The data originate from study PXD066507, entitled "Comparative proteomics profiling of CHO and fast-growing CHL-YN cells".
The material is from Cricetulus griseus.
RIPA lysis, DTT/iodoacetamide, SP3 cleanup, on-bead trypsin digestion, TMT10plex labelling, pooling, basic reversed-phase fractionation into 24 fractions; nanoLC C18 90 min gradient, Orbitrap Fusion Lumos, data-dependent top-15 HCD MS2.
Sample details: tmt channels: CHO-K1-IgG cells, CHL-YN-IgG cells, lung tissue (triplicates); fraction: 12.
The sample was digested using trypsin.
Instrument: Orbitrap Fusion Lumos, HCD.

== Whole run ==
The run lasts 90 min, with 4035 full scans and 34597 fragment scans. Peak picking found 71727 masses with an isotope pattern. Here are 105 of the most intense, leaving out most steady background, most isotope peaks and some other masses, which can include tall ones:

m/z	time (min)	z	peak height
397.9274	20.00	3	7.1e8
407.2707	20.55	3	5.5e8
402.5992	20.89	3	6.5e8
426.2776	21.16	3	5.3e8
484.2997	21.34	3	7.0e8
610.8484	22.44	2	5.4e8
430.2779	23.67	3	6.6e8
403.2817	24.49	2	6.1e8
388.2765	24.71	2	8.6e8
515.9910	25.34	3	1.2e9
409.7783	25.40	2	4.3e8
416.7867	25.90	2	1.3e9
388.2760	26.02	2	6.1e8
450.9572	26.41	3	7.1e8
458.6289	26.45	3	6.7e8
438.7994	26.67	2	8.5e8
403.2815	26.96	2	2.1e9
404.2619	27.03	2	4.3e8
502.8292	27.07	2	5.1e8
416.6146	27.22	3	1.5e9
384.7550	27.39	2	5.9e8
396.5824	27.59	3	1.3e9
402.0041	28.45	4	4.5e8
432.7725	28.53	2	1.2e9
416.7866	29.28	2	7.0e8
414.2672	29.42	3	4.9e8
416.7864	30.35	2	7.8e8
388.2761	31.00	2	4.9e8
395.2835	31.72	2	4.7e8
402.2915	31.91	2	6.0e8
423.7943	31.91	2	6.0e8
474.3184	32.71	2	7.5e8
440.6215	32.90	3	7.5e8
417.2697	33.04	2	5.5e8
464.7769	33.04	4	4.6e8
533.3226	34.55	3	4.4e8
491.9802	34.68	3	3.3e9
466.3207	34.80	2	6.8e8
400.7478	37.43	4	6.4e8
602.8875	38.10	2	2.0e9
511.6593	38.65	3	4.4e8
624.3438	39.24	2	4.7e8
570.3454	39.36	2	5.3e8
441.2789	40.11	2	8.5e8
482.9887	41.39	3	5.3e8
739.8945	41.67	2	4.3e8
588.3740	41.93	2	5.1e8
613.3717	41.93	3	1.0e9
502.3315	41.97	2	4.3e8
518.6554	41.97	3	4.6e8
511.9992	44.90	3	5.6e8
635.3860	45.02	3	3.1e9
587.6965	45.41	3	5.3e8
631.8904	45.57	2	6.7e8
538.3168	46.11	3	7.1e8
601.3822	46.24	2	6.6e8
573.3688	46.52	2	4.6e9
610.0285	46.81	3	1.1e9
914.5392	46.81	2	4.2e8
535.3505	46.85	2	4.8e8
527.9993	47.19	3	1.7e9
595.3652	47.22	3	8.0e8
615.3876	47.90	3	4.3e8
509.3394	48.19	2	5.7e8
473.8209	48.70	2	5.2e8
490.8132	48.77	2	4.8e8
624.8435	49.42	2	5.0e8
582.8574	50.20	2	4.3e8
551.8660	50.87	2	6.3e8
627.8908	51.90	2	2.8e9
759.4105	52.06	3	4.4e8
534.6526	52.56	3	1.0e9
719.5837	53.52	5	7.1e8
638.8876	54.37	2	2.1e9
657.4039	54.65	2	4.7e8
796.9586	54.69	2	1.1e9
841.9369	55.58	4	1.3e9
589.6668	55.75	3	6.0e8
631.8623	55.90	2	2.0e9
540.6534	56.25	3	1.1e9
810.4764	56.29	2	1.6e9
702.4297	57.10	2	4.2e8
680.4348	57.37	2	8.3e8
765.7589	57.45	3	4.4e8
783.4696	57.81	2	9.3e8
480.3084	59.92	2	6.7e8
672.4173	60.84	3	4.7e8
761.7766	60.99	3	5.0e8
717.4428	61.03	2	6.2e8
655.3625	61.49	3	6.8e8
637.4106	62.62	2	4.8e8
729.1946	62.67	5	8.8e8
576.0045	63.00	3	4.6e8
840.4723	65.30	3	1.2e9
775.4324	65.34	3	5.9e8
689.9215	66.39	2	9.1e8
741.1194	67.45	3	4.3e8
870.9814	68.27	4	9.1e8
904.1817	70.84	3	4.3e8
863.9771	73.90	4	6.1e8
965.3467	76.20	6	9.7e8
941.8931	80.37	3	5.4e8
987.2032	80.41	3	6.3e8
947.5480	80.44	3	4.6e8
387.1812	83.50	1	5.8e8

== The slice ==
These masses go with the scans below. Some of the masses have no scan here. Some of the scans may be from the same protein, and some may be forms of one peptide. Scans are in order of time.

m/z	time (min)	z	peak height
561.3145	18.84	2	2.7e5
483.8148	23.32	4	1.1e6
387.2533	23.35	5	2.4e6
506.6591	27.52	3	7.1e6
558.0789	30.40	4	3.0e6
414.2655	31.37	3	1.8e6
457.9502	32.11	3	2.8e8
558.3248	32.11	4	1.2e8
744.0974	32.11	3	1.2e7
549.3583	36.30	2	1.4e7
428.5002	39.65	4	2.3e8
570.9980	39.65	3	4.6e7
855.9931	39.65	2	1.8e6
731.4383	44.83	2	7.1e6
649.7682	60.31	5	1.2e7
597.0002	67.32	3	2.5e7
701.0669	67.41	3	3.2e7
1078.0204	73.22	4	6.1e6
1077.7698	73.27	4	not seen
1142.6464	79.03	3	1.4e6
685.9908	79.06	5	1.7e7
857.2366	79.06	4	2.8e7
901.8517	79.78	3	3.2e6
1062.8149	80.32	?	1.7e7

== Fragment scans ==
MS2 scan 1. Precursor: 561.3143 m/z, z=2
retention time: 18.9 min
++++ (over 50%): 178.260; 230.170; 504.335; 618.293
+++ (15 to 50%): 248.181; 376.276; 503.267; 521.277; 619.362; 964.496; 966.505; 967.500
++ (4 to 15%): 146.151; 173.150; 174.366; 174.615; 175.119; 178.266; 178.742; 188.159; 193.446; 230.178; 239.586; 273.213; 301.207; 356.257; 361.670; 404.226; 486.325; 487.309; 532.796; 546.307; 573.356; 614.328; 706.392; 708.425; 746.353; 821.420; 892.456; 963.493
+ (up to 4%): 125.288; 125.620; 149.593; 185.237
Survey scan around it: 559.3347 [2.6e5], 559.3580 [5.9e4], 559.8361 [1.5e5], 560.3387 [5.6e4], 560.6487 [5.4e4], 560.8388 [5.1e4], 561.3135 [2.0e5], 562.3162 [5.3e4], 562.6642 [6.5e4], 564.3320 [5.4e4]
Ranking: {"(tmt)-ADSDGAK(tmt)": "99%"}
From: Hepatoma-derived growth factor-related protein 2 (Hdgfl2, A0A9J7K943)
Peak identities:
intact tag	230.170
a1	273.213
b1	301.207
y1	376.276
y3-H2O	486.325
y3-NH3	487.309
b3	503.267
y3	504.335
b4	618.293
y4	619.362
y5	706.392
b6	746.353
y6	821.420

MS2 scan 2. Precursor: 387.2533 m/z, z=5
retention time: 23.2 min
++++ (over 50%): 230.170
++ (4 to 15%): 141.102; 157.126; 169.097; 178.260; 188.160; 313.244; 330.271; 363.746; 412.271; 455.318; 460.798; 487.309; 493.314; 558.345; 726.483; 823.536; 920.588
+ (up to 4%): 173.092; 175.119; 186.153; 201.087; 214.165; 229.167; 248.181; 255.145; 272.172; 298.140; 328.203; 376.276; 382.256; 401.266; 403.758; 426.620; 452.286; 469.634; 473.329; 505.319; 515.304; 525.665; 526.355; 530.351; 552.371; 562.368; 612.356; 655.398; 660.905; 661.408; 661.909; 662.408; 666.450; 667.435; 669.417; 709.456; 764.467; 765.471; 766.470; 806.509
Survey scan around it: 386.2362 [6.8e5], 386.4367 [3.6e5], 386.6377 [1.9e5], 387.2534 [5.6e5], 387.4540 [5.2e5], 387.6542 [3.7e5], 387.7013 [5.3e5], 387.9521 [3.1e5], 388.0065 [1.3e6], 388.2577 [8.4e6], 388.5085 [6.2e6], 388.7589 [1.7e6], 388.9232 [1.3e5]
Ranking: {"K(tmt)PAEK(tmt)PPPK(tmt)PR": "90%", "(tmt)-KPAEK(tmt)PPPK(tmt)PR": "10%"}
From: Hepatoma-derived growth factor-related protein 2 (Hdgfl2, A0A9J7K943)
Peak identities (top candidate):
y1	175.119
intact tag	230.170
y2-NH3	255.145
y2	272.172
internal PAE	298.140
b4++	328.203
a1	330.271
y4++	363.746
y5-NH3++	403.758
y5++	412.271
y7+++	426.620
y6-NH3++	452.286
b2	455.318
y6++	460.798
y8+++	469.634
y9+++	493.314
y10+++	525.665
b3	526.355
internal K(tmt)PP	552.371
internal AEK(tmt)	558.345
b4	655.398
y4-NH3	709.456
y4	726.483
y5-NH3	806.509
y5	823.536
y6	920.588

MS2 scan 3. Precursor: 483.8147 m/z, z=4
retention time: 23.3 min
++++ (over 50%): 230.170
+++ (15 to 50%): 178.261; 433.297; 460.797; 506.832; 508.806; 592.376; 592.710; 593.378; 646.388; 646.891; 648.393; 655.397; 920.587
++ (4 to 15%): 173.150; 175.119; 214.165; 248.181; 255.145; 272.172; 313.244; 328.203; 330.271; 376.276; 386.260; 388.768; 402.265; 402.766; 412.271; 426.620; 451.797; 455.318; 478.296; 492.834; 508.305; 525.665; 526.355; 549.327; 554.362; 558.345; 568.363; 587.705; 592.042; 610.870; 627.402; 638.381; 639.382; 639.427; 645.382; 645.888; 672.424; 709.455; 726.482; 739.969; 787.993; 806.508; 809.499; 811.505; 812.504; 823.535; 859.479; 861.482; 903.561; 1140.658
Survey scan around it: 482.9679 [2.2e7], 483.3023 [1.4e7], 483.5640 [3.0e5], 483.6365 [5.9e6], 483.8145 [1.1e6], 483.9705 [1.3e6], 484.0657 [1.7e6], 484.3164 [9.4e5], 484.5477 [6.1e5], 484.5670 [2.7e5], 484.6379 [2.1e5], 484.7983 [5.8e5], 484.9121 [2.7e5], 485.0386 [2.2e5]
The same neutral mass as scan 2, at another charge and at about the same time. Shared peaks include scan 2's y2, y4, y5, y5++, y6, y6++, y7+++ and y10+++.
Ranking: {"K(tmt)PAEK(tmt)PPPK(tmt)PR": "90%", "(tmt)-KPAEK(tmt)PPPK(tmt)PR": "5%"}
From: Hepatoma-derived growth factor-related protein 2 (Hdgfl2, A0A9J7K943)
Peak identities (top candidate):
y1	175.119
intact tag	230.170
y2-NH3	255.145
y2	272.172
b4++	328.203
a1	330.271
y5++	412.271
y7+++	426.620
b2	455.318
y6++	460.797
b5++	506.832
y10+++	525.665
b3	526.355
b9+++	554.362
internal AEK(tmt)	558.345
a4	627.402
y7++	639.427
b4	655.397
y4-NH3	709.455
y4	726.482
y10++	787.993
y5-NH3	806.508
y5	823.535
y6-NH3	903.561
y6	920.587

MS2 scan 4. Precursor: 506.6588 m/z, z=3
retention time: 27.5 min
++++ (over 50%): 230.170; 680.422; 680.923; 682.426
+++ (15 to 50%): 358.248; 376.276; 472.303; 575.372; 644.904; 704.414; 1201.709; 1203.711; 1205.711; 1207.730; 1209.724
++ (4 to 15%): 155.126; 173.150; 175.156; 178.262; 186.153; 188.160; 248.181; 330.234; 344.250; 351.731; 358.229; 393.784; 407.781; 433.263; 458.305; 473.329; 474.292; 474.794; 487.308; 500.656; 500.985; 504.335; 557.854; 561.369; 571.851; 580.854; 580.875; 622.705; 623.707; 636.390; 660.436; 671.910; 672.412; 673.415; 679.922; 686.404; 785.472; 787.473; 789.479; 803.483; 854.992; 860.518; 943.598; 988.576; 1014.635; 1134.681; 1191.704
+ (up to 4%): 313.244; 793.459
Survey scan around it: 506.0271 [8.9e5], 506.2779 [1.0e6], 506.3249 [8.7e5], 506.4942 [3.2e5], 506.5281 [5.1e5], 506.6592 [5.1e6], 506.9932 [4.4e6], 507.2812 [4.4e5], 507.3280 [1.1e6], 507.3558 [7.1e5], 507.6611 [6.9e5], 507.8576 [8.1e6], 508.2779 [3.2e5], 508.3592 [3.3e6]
Ranking: {"(tmt)-QK(tmt)VEAQK(tmt)": "99%"}
From: Outer mitochondrial transmembrane helix translocase (Atad1, A0A8C2LQ05)
Peak identities:
intact tag	230.170
a1	330.234
b1	358.229
b2++	358.248
y1	376.276
b3++	407.781
b4++	472.303
y2-NH3	487.308
prec-H2O+++	500.656
prec-NH3+++	500.985
y2	504.335
b6++	571.851
y3	575.372
y6++	580.875
y4-H2O	686.404
y4	704.414
y5-H2O	785.472
y5	803.483
b4	943.598
b5	1014.635

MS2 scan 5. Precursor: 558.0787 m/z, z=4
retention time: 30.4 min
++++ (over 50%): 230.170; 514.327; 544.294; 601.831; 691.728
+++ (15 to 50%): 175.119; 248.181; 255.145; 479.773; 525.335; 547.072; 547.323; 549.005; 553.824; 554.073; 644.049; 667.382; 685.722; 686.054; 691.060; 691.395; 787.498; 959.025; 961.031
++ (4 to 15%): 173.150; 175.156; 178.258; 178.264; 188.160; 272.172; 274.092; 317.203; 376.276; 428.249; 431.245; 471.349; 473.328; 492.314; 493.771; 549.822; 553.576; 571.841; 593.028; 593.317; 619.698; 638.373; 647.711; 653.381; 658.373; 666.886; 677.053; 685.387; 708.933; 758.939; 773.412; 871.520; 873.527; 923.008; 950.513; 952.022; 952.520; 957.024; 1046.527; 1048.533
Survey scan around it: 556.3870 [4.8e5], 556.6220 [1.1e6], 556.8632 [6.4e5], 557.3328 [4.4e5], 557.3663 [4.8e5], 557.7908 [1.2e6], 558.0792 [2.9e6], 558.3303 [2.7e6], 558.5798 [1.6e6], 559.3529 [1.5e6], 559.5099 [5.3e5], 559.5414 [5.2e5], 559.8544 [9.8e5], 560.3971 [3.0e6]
Ranking: {"(tmt)-SNQNGK(tmt)DLK(tmt)PSTPR": "99%"}
From: Nucleophosmin (LOC100761791, A0A8C2LDB4)
Peak identities:
y1	175.119
intact tag	230.170
y2-NH3	255.145
y2	272.172
b1	317.203
b2	431.245
y7++	514.327
prec-H2O++++	553.576
prec-NH3++++	553.824
prec-NH3++++ isotope	554.073
y8++	571.841
b7-NH3++	593.317
b7++	601.831
b11+++	619.698
y13+++	638.373
b12+++	653.381
b8++	658.373

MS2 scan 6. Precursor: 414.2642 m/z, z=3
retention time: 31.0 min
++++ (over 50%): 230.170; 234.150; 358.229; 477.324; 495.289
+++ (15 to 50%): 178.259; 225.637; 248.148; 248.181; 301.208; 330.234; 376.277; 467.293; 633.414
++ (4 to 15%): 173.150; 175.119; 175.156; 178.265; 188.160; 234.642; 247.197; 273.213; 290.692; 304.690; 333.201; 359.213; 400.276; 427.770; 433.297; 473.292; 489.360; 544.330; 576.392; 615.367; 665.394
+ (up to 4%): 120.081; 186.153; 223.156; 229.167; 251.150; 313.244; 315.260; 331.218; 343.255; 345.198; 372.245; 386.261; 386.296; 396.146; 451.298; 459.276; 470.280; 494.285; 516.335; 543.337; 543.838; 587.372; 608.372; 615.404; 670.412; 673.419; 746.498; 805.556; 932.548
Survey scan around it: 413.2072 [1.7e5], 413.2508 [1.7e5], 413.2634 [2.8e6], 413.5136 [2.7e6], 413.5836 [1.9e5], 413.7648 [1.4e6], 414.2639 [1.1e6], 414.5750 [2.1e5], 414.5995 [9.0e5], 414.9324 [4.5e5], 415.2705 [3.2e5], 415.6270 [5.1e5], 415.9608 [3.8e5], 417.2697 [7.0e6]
Ranking: {"(tmt)-QHLGVTK(tmt)": "99%"}
From: U3 small nucleolar RNA-associated protein 4 homolog (Utp4, A0A9J7FJ82)
Peak identities:
internal HL-CO	223.156
intact tag	230.170
b2++	248.148
internal HL	251.150
b3++	304.690
a1	330.234
b4++	333.201
b1	358.229
y1	376.277
a2	467.293
y2	477.324
b2	495.289
y3	576.392
b3	608.372
y4-H2O	615.404
y4	633.414
b4	665.394
y5	746.498

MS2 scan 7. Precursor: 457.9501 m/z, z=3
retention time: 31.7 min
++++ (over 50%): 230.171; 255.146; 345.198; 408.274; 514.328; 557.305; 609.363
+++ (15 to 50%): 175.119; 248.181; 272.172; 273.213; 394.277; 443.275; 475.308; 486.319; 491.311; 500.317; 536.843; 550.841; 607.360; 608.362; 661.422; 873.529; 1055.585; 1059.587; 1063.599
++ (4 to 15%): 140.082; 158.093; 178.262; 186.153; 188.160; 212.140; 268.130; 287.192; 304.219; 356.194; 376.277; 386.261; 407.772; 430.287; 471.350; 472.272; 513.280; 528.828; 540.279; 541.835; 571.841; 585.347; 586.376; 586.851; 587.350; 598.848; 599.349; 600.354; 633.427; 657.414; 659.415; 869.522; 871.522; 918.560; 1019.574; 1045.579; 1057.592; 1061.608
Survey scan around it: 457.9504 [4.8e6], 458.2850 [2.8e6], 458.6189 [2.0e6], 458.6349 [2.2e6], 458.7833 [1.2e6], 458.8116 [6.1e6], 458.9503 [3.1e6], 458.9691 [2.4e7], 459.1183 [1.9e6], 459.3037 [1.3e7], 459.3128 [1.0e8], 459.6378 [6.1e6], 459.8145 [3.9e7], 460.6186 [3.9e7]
Against scan 5, this peptide measures about 857.46 Da lighter. Recurring here: scan 5's y1, y2 and y7++.
Ranking: {"(tmt)-DLK(tmt)PSTPR": "99%"}
From: Nucleophosmin (LOC100761791, A0A8C2LDB4)
Peak identities:
y1-NH3	158.093
y1	175.119
intact tag	230.171
y2-NH3	255.146
y2	272.172
b1	345.198
y3-NH3	356.194
b3++	408.274
a2	430.287
b5-H2O++	491.311
b5++	500.317
y7++	514.328
y5-NH3	540.279
b6-H2O++	541.835
b6++	550.841
y5	557.305

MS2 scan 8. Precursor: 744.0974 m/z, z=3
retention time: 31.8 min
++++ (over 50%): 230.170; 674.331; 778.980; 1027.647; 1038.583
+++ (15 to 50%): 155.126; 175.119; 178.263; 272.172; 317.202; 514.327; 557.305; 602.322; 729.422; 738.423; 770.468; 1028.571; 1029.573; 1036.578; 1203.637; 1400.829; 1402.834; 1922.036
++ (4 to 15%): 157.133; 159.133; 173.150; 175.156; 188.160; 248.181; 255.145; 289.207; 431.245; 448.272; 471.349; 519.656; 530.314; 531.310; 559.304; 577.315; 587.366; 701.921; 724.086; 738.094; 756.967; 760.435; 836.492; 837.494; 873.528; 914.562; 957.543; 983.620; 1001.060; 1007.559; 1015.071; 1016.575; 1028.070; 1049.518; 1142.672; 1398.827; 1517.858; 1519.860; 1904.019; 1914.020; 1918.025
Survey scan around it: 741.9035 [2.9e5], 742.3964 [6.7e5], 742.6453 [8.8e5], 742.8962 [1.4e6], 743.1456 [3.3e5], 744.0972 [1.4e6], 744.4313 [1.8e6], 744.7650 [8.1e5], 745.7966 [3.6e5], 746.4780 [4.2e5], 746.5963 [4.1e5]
Compared with scan 5, the neutral mass is about 0.98 Da heavier. The peaks in common include scan 5's b1, b2, y1, y2 and y7++. Shifted by that mass, divided by the ion's charge: that scan's b7++ to 602.322.
Ranking: {"(tmt)-SNQN(deam)GK(tmt)DLK(tmt)PSTPR": "99%"}
From: Nucleophosmin (LOC100761791, A0A8C2LDB4)
Peak identities:
y1	175.119
intact tag	230.170
y2-NH3	255.145
y2	272.172
a1	289.207
b1	317.202
b2	431.245
internal LK(tmt)	471.349
y7++	514.327
internal N(deam)GK(tmt)	530.314
a3	531.310
y5	557.305
b3	559.304
b7++	602.322
b4	674.331
prec-H2O+++	738.094
prec-NH3+++	738.423
y10-NH3++	770.468
y10++	778.980
y11++	836.492
b9++	837.494
y6	914.562
y13++	957.543
y7	1027.647
y8	1142.672
b7	1203.637

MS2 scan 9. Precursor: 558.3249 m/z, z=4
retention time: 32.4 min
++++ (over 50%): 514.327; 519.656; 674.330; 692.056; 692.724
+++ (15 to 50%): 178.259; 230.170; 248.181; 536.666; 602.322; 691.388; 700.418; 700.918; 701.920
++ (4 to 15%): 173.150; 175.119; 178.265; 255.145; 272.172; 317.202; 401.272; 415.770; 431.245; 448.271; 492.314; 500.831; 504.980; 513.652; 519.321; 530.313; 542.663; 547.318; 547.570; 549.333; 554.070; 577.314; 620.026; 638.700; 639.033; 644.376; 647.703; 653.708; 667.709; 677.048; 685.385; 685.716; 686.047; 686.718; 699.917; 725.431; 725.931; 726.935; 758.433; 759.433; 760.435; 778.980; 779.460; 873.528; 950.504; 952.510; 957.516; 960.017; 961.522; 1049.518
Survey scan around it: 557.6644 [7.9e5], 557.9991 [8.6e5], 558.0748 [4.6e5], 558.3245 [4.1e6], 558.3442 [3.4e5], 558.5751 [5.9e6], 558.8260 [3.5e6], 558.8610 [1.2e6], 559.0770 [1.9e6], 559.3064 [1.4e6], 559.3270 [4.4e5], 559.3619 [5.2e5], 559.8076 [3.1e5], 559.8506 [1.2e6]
The same neutral mass as scan 8, at another charge. Shared peaks include that scan's b1, b2, b4, b7++, y1, y2, y7++ and y10++.
Ranking: {"(tmt)-SNQN(deam)GK(tmt)DLK(tmt)PSTPR": "98%"}
From: Nucleophosmin (LOC100761791, A0A8C2LDB4)
Peak identities:
y1	175.119
intact tag	230.170
y2-NH3	255.145
y2	272.172
b1	317.202
b2	431.245
y7++	514.327
y10+++	519.656
internal N(deam)GK(tmt)	530.313
prec-NH3++++	554.070
b7++	602.322
b11+++	620.026
y13+++	638.700
y13+++ isotope	639.033
b12+++	653.708
b4	674.330
y10++	778.980

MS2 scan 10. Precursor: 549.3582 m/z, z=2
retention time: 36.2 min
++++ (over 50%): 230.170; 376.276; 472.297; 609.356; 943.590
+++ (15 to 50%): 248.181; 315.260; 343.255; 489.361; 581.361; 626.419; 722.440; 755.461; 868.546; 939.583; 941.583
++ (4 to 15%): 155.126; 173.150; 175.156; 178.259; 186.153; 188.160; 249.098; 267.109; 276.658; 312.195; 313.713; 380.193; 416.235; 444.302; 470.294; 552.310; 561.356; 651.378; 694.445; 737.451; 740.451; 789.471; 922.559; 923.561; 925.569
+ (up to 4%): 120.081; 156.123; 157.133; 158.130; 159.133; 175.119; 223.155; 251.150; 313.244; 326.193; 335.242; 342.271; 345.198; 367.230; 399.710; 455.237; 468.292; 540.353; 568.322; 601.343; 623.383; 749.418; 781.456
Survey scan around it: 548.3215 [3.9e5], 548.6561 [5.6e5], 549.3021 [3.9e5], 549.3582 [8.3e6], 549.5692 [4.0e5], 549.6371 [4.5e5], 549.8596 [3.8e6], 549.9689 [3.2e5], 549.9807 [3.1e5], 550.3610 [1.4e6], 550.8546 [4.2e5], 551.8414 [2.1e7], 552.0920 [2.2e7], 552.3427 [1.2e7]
Ranking: no peptide assigned

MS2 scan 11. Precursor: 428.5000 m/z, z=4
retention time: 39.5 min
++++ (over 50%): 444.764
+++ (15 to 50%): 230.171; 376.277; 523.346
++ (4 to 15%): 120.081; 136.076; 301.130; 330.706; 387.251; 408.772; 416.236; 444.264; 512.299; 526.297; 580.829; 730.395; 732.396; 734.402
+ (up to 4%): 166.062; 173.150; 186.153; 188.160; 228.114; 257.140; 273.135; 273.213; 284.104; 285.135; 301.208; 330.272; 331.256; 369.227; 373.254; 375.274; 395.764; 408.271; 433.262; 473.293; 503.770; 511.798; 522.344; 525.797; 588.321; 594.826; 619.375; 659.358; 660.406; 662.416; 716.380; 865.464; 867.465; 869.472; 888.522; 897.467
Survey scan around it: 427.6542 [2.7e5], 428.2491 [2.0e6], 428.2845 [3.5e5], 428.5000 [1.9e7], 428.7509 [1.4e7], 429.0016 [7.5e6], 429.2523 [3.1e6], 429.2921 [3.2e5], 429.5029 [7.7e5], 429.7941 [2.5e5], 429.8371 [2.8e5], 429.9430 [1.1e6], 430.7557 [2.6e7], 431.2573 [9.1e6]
Ranking: {"(tmt)-ADK(tmt)DYHFK(tmt)": "99%"}
From: Nucleophosmin (LOC100761791, A0A8C2LDB4)
Peak identities:
F immonium	120.081
Y immonium	136.076
intact tag	230.171
internal HF-CO	257.140
internal YH-CO	273.135
a1	273.213
internal HF	285.135
internal YH	301.130
b1	301.208
y3++	330.706
y1	376.277
b3++	387.251
b2	416.236
b4++	444.764
internal DK(tmt)	473.293
y2	523.346
b5++	526.297
internal DK(tmt)D	588.321
b6++	594.826
b7-H2O++	659.358
y3	660.406
b4	888.522

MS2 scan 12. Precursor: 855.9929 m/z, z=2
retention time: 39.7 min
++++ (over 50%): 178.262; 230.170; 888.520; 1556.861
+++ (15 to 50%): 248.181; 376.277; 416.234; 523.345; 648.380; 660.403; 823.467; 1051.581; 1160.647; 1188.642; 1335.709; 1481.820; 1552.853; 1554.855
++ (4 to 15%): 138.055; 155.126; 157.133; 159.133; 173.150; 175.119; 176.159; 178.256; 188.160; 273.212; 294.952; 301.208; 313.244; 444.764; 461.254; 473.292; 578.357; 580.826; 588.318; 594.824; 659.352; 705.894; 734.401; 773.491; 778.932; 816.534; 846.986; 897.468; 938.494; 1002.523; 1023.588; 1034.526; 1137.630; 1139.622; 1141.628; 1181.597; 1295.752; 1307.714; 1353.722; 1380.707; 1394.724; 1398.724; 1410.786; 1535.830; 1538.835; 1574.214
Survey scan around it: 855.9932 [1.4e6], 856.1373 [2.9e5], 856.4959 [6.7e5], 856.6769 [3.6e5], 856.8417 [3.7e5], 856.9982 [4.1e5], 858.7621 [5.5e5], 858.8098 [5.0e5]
Same neutral mass as scan 11, at another charge and at about the same time. The peaks in common include that scan's b1, b2, b4, b4++, b6++, y1, y2 and y3.
Ranking: {"(tmt)-ADK(tmt)DYHFK(tmt)": "99%"}
From: Nucleophosmin (LOC100761791, A0A8C2LDB4)
Peak identities:
intact tag	230.170
a1	273.212
b1	301.208
y1	376.277
b2	416.234
b4++	444.764
y2	523.345
internal DK(tmt)D	588.318
b6++	594.824
y6++	648.380
b7-H2O++	659.352
y3	660.403
y7++	705.894
b3	773.491
y4	823.467
prec-H2O++	846.986
b4	888.520
y5	938.494
a5	1023.588
b5	1051.581
a6	1160.647
b6	1188.642
y6	1295.752
a7	1307.714
b7	1335.709
y7	1410.786

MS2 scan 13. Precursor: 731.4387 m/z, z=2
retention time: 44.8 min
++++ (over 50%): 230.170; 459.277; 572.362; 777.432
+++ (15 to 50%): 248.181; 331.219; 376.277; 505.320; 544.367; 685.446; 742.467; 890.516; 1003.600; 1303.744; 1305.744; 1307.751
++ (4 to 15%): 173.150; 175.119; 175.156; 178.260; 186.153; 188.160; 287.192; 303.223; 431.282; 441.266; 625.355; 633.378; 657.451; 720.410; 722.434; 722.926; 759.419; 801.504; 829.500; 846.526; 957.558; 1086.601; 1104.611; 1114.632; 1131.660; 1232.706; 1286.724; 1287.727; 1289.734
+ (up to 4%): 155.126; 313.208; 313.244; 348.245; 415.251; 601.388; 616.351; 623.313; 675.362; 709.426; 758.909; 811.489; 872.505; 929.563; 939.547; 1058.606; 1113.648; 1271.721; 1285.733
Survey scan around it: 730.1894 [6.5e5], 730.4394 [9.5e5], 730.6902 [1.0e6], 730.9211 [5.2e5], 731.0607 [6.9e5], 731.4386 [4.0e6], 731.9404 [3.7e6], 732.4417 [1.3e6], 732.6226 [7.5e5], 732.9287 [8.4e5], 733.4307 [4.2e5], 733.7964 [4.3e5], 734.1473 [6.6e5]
Ranking: {"(tmt)-TQLLGSQEK(tmt)": "99%"}
From: 28S ribosomal protein S30 (H671_2g6881, A0A061IG64)
Peak identities:
intact tag	230.170
a1	303.223
b1	331.219
y1	376.277
a2	431.282
b2-H2O	441.266
b2	459.277
y2	505.320
a3	544.367
b3	572.362
y3-NH3	616.351
y3	633.378
a4	657.451
b4	685.446
y4	720.410
prec-H2O++	722.434
prec-NH3++	722.926
b5	742.467
y5-H2O	759.419
y5	777.432
a6	801.504
b6-H2O	811.489
b6	829.500
y6-H2O	872.505
y6	890.516
a7	929.563
b7-H2O	939.547
b7	957.558
y7	1003.600
a8	1058.606
b8	1086.601
y8-H2O	1113.648
y8-NH3	1114.632
y8	1131.660

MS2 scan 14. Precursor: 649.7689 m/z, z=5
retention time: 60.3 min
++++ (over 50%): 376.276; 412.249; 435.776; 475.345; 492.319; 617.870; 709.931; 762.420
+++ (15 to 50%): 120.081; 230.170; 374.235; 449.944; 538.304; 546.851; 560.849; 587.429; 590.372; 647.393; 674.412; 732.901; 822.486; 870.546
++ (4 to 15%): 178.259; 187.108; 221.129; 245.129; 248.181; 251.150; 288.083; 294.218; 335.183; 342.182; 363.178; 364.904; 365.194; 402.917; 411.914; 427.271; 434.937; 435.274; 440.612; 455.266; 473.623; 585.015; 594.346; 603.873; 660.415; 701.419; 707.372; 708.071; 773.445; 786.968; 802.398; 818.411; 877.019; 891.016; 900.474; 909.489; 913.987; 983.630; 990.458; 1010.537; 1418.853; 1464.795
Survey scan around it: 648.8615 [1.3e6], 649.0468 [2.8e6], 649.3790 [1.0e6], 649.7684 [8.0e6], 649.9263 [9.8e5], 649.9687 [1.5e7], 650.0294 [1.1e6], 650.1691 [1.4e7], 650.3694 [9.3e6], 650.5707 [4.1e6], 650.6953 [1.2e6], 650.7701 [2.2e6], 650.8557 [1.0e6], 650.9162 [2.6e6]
Ranking: {"(tmt)-K(tmt)PADLHNLAPGAHPPFLTFN(deam)GDVK(tmt)": "99%"}
From: Chloride intracellular channel protein (Clic5, A0A9J7EVA9)
Peak identities:
F immonium	120.081
intact tag	230.170
internal PF	245.129
internal LH	251.150
internal N(deam)GD	288.083
b1++	294.218
internal PPF	342.182
internal PGAH	363.178
internal LHN	365.194
b6+++	374.235
y1	376.276
b7+++	412.249
b4++	435.776
b8+++	449.944
internal PPFL	455.266
b9+++	473.623
y2	475.345
b5++	492.319
b6++	560.849
b1	587.429
y3	590.372
b13+++	594.346
b7++	617.870
y4	647.393
b8++	674.412
b9-NH3++	701.419
b16+++	708.071
b9++	709.931
y11++	732.901
y5	762.420
b11++	786.968
b12++	822.486
b4	870.546
b13++	891.016
y6	909.489
y15++	913.987
b5	983.630
y7	1010.537
b9	1418.853
y11	1464.795

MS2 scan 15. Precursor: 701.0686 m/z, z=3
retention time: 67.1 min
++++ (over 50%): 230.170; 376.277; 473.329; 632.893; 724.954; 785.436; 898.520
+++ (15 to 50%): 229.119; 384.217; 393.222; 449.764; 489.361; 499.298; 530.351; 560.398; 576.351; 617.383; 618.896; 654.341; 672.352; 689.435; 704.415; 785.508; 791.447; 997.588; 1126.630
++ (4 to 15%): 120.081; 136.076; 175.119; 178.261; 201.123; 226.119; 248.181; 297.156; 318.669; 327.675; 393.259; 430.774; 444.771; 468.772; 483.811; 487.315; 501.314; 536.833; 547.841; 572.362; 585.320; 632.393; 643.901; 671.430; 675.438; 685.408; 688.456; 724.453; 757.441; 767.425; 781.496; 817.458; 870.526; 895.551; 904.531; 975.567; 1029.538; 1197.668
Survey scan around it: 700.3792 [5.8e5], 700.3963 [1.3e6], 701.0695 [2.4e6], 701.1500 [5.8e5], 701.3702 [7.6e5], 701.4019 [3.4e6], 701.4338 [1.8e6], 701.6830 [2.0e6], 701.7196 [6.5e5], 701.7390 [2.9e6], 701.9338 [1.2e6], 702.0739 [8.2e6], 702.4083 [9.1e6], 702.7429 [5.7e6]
Ranking: {"(tmt)-GPGGSSLLVEALSSSGPK(tmt)": "99%"}
From: Translational activator of cytochrome c oxidase 1 (LOC100773890, G3HGE9)
Peak identities:
internal SL	201.123
internal VE	229.119
intact tag	230.170
y1	376.277
y2	473.329
y3	530.351
b5	585.320
y4	617.383
b6-H2O	654.341
b6	672.352
y5	704.415
a7	757.441
b7-H2O	767.425
b7	785.436
y6	791.447
a8	870.526
b8	898.520
y7	904.531
y8	975.567
b9	997.588
b10	1126.630
b11	1197.668

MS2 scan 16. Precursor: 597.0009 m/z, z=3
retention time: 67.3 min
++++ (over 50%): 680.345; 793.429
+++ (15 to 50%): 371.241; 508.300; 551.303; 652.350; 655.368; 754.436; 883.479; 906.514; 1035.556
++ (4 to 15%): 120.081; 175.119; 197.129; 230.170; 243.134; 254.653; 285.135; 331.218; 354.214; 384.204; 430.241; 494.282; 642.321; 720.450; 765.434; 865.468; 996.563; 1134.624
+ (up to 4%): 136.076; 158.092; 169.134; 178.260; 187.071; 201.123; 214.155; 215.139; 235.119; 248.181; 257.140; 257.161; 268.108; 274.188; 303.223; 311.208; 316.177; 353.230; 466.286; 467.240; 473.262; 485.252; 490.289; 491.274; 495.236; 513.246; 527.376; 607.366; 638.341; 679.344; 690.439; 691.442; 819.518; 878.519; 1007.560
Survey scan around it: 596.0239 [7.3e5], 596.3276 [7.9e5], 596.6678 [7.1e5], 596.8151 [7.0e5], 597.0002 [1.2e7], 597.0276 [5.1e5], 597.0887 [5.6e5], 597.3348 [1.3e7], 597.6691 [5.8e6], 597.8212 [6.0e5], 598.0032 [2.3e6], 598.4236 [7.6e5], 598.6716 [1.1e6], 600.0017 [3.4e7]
Ranking: {"(tmt)-TYGEILEVFHPVR": "99%"}
From: NADH dehydrogenase [ubiquinone] 1 subunit C2 (Ndufc2, G3I5D2)
Peak identities:
F immonium	120.081
Y immonium	136.076
y1-NH3	158.092
internal PV-CO	169.134
y1	175.119
internal GE	187.071
internal PV	197.129
internal EI-CO	215.139
intact tag	230.170
internal HP	235.119
internal EI	243.134
y4++	254.653
internal FH-CO	257.140
y2-NH3	257.161
y2	274.188
internal FH	285.135
a1	303.223
b1	331.218
y3-H2O	353.230
y3-NH3	354.214
y3	371.241
internal VFH	384.204
a2	466.286
y4-H2O	490.289
y4-NH3	491.274
b2	494.282
y4	508.300
internal EVFH	513.246
b3	551.303
y5-NH3	638.341
a4	652.350
y5	655.368
b4	680.345
y6	754.436
a5	765.434
b5	793.429
y7-H2O	865.468
a6	878.519
y7	883.479
b6	906.514
y8	996.563
a7	1007.560
b7	1035.556
b8	1134.624
Likely interfering peptide: (tmt)-LYTLVLTDPDAPSR, charge 3, m/z 597.34; its peaks: y4 430.241, b3 607.366, y6 642.321, b4 720.450, b5 819.518

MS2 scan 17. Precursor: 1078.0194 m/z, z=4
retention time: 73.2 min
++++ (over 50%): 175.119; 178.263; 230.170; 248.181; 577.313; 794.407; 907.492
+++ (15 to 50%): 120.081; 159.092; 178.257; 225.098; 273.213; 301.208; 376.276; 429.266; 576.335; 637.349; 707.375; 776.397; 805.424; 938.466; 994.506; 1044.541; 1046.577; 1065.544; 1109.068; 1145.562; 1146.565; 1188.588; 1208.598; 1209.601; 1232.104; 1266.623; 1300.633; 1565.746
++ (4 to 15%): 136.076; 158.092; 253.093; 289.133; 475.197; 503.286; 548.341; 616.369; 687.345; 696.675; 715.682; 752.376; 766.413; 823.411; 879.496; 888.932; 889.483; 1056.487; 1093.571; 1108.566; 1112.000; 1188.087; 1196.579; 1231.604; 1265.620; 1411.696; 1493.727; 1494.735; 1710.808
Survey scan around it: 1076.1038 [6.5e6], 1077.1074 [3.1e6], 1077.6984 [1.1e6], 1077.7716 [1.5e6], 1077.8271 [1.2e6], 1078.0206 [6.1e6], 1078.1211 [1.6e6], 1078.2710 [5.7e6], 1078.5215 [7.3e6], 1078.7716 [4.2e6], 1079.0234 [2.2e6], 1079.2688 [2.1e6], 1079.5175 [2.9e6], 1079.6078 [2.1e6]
Ranking: {"(tmt)-AQFMSLWDGLDTDHSC(cam)QVIVMGATN(deam)RPQDLDSAIMR": "50%", "(tmt)-AQFMSLWDGLDTDHSC(cam)QVIVMGATNRPQDLDSAIMR as its M+1 isotope": "45%"}
From: Outer mitochondrial transmembrane helix translocase (Atad1, A0A8C2LQ05)
Peak identities (top candidate):
F immonium	120.081
y1-NH3	158.092
W immonium	159.092
y1	175.119
internal HS	225.098
intact tag	230.170
internal DH	253.093
a1	273.213
y2-NH3	289.133
b1	301.208
b2	429.266
internal SC(cam)QV	475.197
a3	548.341
b3	576.335
y5	577.313
b4	707.375
a5	766.413
b5-H2O	776.397
b5	794.407
y7	805.424
y15++	823.411
a6	879.496
b6-H2O	889.483
b6	907.492
y19++	1044.541
b7	1093.571
y20++	1108.566
y20++ isotope	1109.068
y10	1145.562
y10 isotope	1146.565
y21++	1188.588
b8	1208.598
b8 isotope	1209.601
y22++	1232.104
b9	1265.620
b9 isotope	1266.623
y23++	1300.633
b11	1493.727
b11 isotope	1494.735

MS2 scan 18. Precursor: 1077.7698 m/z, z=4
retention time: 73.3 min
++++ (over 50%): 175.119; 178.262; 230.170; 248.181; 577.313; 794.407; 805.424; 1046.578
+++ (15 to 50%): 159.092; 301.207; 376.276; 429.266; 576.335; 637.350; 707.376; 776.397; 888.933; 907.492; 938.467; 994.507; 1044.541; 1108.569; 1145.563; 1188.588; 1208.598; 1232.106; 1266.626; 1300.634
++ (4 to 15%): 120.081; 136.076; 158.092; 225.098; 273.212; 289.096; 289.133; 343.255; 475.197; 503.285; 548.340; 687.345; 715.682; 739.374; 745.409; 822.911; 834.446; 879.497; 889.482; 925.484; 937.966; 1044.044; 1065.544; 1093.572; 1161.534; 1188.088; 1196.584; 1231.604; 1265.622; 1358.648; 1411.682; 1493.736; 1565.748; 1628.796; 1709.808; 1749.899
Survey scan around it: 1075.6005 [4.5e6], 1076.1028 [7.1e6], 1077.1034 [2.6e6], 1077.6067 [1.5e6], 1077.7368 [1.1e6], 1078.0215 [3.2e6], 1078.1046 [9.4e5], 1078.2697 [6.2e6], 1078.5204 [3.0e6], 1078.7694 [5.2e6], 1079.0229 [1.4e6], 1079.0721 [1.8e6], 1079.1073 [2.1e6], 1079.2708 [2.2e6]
Ranking: {"(tmt)-AQFMSLWDGLDTDHSC(cam)QVIVMGATNRPQDLDSAIMR": "99%"}
From: Outer mitochondrial transmembrane helix translocase (Atad1, A0A8C2LQ05)
Peak identities:
F immonium	120.081
y1-NH3	158.092
W immonium	159.092
y1	175.119
internal HS	225.098
intact tag	230.170
a1	273.212
internal C(cam)Q	289.096
y2-NH3	289.133
b1	301.207
b2	429.266
internal SC(cam)QV	475.197
a3	548.340
b3	576.335
y5	577.313
b4	707.376
b5-H2O	776.397
b5	794.407
y7	805.424
y15++	822.911
a6	879.497
b6-H2O	889.482
b6	907.492
y17++	937.966
y18++	994.507
y19++	1044.044
y19++ isotope	1044.541
b7	1093.572
y10	1145.563
y21++	1188.088
y21++ isotope	1188.588
b8	1208.598
y22++	1231.604
b9	1265.622
b9 isotope	1266.626
b11	1493.736
b13	1709.808

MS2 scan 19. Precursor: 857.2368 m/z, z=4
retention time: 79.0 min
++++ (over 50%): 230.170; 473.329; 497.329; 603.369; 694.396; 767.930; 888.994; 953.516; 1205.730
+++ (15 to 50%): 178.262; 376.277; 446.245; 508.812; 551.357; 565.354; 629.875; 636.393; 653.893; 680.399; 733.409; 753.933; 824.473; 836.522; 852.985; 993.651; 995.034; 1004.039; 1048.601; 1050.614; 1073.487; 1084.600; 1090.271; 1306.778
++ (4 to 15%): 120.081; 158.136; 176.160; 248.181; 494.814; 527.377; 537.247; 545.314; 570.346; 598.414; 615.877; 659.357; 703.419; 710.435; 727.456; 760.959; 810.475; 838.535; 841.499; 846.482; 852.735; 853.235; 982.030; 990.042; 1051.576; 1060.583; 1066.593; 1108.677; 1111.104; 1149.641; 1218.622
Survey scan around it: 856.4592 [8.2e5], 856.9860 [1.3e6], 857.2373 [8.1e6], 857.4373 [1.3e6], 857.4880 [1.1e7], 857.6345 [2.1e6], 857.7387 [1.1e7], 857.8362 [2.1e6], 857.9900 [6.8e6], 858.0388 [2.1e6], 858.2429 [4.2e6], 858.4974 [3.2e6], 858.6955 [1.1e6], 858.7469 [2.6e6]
Ranking: {"(tmt)-TDVNK(tmt)IEEFLEETLTPDK(tmt)YPK(tmt)": "99%"}
From: Chloride intracellular channel protein (Clic5, A0A9J7EVA9)
Peak identities:
F immonium	120.081
intact tag	230.170
y1	376.277
b2	446.245
y2	473.329
y4++	497.329
b5++	508.812
b3	545.314
b6++	565.354
internal PDK(tmt)	570.346
y6++	603.369
b7++	629.875
y3	636.393
y7++	653.893
b4	659.357
b8++	694.396
y8++	710.435
internal PDK(tmt)Y	733.409
y9++	760.959
b9++	767.930
b10++	824.473
prec-H2O++++	852.735
prec-NH3++++	852.985
prec-NH3++++ isotope	853.235
b11++	888.994
b12++	953.516
y4	993.651
b13-H2O++	995.034
b13++	1004.039
b14-H2O++	1051.576
b14++	1060.583
y14++	1084.600
y5	1108.677
b15++	1111.104
y6	1205.730
y7	1306.778

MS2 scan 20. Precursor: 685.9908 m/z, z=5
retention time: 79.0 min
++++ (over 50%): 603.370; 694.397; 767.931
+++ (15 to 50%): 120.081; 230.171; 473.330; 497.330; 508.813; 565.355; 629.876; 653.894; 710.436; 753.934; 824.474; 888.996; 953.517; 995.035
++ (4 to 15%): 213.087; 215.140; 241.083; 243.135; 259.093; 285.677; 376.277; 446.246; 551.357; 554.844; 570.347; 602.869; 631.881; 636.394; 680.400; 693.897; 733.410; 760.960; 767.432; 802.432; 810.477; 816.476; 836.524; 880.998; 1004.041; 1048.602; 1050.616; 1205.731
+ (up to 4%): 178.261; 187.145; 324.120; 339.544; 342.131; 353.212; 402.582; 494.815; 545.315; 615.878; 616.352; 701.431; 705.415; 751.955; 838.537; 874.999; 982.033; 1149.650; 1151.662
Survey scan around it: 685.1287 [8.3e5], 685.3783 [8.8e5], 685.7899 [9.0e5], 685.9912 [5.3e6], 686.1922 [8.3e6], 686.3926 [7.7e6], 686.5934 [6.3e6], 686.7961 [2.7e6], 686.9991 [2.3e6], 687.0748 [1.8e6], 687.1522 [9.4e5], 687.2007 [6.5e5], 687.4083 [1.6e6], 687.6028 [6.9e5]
The same neutral mass as scan 19, in a different charge state and at about the same time. The peaks in common include scan 19's y2, y3, y4++, y6, y6++, y7++, y8++ and y9++.
Ranking: {"(tmt)-TDVNK(tmt)IEEFLEETLTPDK(tmt)YPK(tmt)": "99%"}
From: Chloride intracellular channel protein (Clic5, A0A9J7EVA9)
Peak identities:
F immonium	120.081
internal TL-CO	187.145
internal PD	213.087
internal TL	215.140
intact tag	230.171
internal EE-H2O	241.083
internal IE	243.135
internal EE	259.093
y1	376.277
y6+++	402.582
b2	446.246
y2	473.330
y4++	497.330
b5++	508.813
b3	545.315
y5++	554.844
b6++	565.355
internal PDK(tmt)	570.347
y6++	603.370
b7++	629.876
y3	636.394
y7++	653.894
b8++	694.397
y8-H2O++	701.431
y8++	710.436
internal PDK(tmt)Y	733.410
y9-H2O++	751.955
y9++	760.960
b9++	767.931
y10-H2O++	816.476
b10++	824.474
y11-H2O++	880.998
b11++	888.996
b12++	953.517
b13-H2O++	995.035
b13++	1004.041
y6	1205.731

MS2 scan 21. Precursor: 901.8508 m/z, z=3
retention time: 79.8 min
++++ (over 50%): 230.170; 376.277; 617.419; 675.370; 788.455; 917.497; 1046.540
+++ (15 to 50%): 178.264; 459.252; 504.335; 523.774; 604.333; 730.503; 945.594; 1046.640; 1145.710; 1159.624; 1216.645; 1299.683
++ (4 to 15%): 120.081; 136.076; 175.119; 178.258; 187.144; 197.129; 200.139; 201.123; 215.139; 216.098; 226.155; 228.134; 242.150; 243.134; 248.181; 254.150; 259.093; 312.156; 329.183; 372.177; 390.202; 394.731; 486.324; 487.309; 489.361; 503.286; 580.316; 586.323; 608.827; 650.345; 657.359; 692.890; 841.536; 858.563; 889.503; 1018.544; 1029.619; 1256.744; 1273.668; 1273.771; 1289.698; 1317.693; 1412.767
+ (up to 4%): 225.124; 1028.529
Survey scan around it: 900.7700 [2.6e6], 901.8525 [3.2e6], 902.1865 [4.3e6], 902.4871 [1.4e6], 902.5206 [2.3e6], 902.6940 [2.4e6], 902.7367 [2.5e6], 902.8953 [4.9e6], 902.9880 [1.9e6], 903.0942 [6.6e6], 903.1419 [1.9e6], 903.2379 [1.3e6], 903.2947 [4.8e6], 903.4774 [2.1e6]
Ranking: {"(tmt)-C(cam)LTALEELGTLQVTSQILQK(tmt)": "99%"}
From: Hepatoma-derived growth factor-related protein 2 (Hdgfl2, A0A9J7K943)
Peak identities:
internal LT-CO	187.144
internal LT-H2O	197.129
internal QV-CO	200.139
internal VT	201.123
internal LT	215.139
internal SQ	216.098
internal LE-H2O	225.124
internal QV	228.134
intact tag	230.170
internal LQ	242.150
internal LE	243.134
internal EE	259.093
internal QVT	329.183
internal LEE	372.177
y1	376.277
b1	390.202
y2-H2O	486.324
y2-NH3	487.309
b2	503.286
y2	504.335
b3-H2O	586.323
b3	604.333
y3	617.419
b4-H2O	657.359
b4	675.370
y4	730.503
b5	788.455
y5-NH3	841.536
y5	858.563
a6	889.503
b6	917.497
y6	945.594
a7	1018.544
b7-H2O	1028.529
y7-NH3	1029.619
b7	1046.540
y7	1046.640
y8	1145.710
b8	1159.624
b9	1216.645
y9-NH3	1256.744
y9	1273.771
a10	1289.698
b10-H2O	1299.683
b10	1317.693
b11-H2O	1412.767

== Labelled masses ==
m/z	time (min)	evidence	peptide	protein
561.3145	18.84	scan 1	(tmt)-ADSDGAK(tmt)	Hdgfl2
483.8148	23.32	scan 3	K(tmt)PAEK(tmt)PPPK(tmt)PR (site uncertain)	Hdgfl2
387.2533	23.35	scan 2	K(tmt)PAEK(tmt)PPPK(tmt)PR (site uncertain)	Hdgfl2
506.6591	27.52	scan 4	(tmt)-QK(tmt)VEAQK(tmt)	Atad1
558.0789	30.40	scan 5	(tmt)-SNQNGK(tmt)DLK(tmt)PSTPR	Nucleophosmin (A0A8C2LDB4)
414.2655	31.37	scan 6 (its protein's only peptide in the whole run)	(tmt)-QHLGVTK(tmt)	Utp4 (rests on one peptide)
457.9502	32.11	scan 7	(tmt)-DLK(tmt)PSTPR	Nucleophosmin (A0A8C2LDB4)
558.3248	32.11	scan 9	(tmt)-SNQN(deam)GK(tmt)DLK(tmt)PSTPR	Nucleophosmin (A0A8C2LDB4)
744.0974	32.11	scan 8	(tmt)-SNQN(deam)GK(tmt)DLK(tmt)PSTPR	Nucleophosmin (A0A8C2LDB4)
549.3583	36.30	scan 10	unknown	-
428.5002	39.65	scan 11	(tmt)-ADK(tmt)DYHFK(tmt)	Nucleophosmin (A0A8C2LDB4)
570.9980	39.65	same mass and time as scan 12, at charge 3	(tmt)-ADK(tmt)DYHFK(tmt)	Nucleophosmin (A0A8C2LDB4)
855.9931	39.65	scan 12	(tmt)-ADK(tmt)DYHFK(tmt)	Nucleophosmin (A0A8C2LDB4)
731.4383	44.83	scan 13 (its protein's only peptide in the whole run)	(tmt)-TQLLGSQEK(tmt)	28S ribosomal protein S30 (A0A061IG64) (rests on one peptide)
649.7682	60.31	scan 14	(tmt)-K(tmt)PADLHNLAPGAHPPFLTFN(deam)GDVK(tmt)	Clic5
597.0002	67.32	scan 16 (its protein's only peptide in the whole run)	(tmt)-TYGEILEVFHPVR	Ndufc2 (rests on one peptide)
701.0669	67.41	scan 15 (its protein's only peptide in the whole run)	(tmt)-GPGGSSLLVEALSSSGPK(tmt)	Translational activator of cytochrome c oxidase 1 (G3HGE9) (rests on one peptide)
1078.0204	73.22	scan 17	(tmt)-AQFMSLWDGLDTDHSC(cam)QVIVMGATN(deam)RPQDLDSAIMR (modification uncertain)	Atad1
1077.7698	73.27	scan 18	(tmt)-AQFMSLWDGLDTDHSC(cam)QVIVMGATNRPQDLDSAIMR	Atad1
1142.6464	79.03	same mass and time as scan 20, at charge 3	(tmt)-TDVNK(tmt)IEEFLEETLTPDK(tmt)YPK(tmt)	Clic5
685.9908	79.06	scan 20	(tmt)-TDVNK(tmt)IEEFLEETLTPDK(tmt)YPK(tmt)	Clic5
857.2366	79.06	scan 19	(tmt)-TDVNK(tmt)IEEFLEETLTPDK(tmt)YPK(tmt)	Clic5
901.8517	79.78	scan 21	(tmt)-C(cam)LTALEELGTLQVTSQILQK(tmt)	Hdgfl2
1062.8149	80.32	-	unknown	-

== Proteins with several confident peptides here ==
- Scans 1, 2, 3 and 21: 3 peptides of Hepatoma-derived growth factor-related protein 2 (Hdgfl2, A0A9J7K943). These scans cover residues 248-254, 289-299 and 501-520 of its 677 residues.
- Scans 4, 17 and 18: 2 peptides of Outer mitochondrial transmembrane helix translocase (Atad1, A0A8C2LQ05). These scans cover residues 47-53 and 214-249 of its 361 residues.
- Scans 5, 7, 8, 9, 11 and 12: 3 peptides of Nucleophosmin (LOC100761791, A0A8C2LDB4). These scans cover residues 25-32 and 206-219 of its 292 residues.
- Scans 14, 19 and 20: 2 peptides of Chloride intracellular channel protein (Clic5, A0A9J7EVA9). These scans cover residues 212-256 of its 404 residues.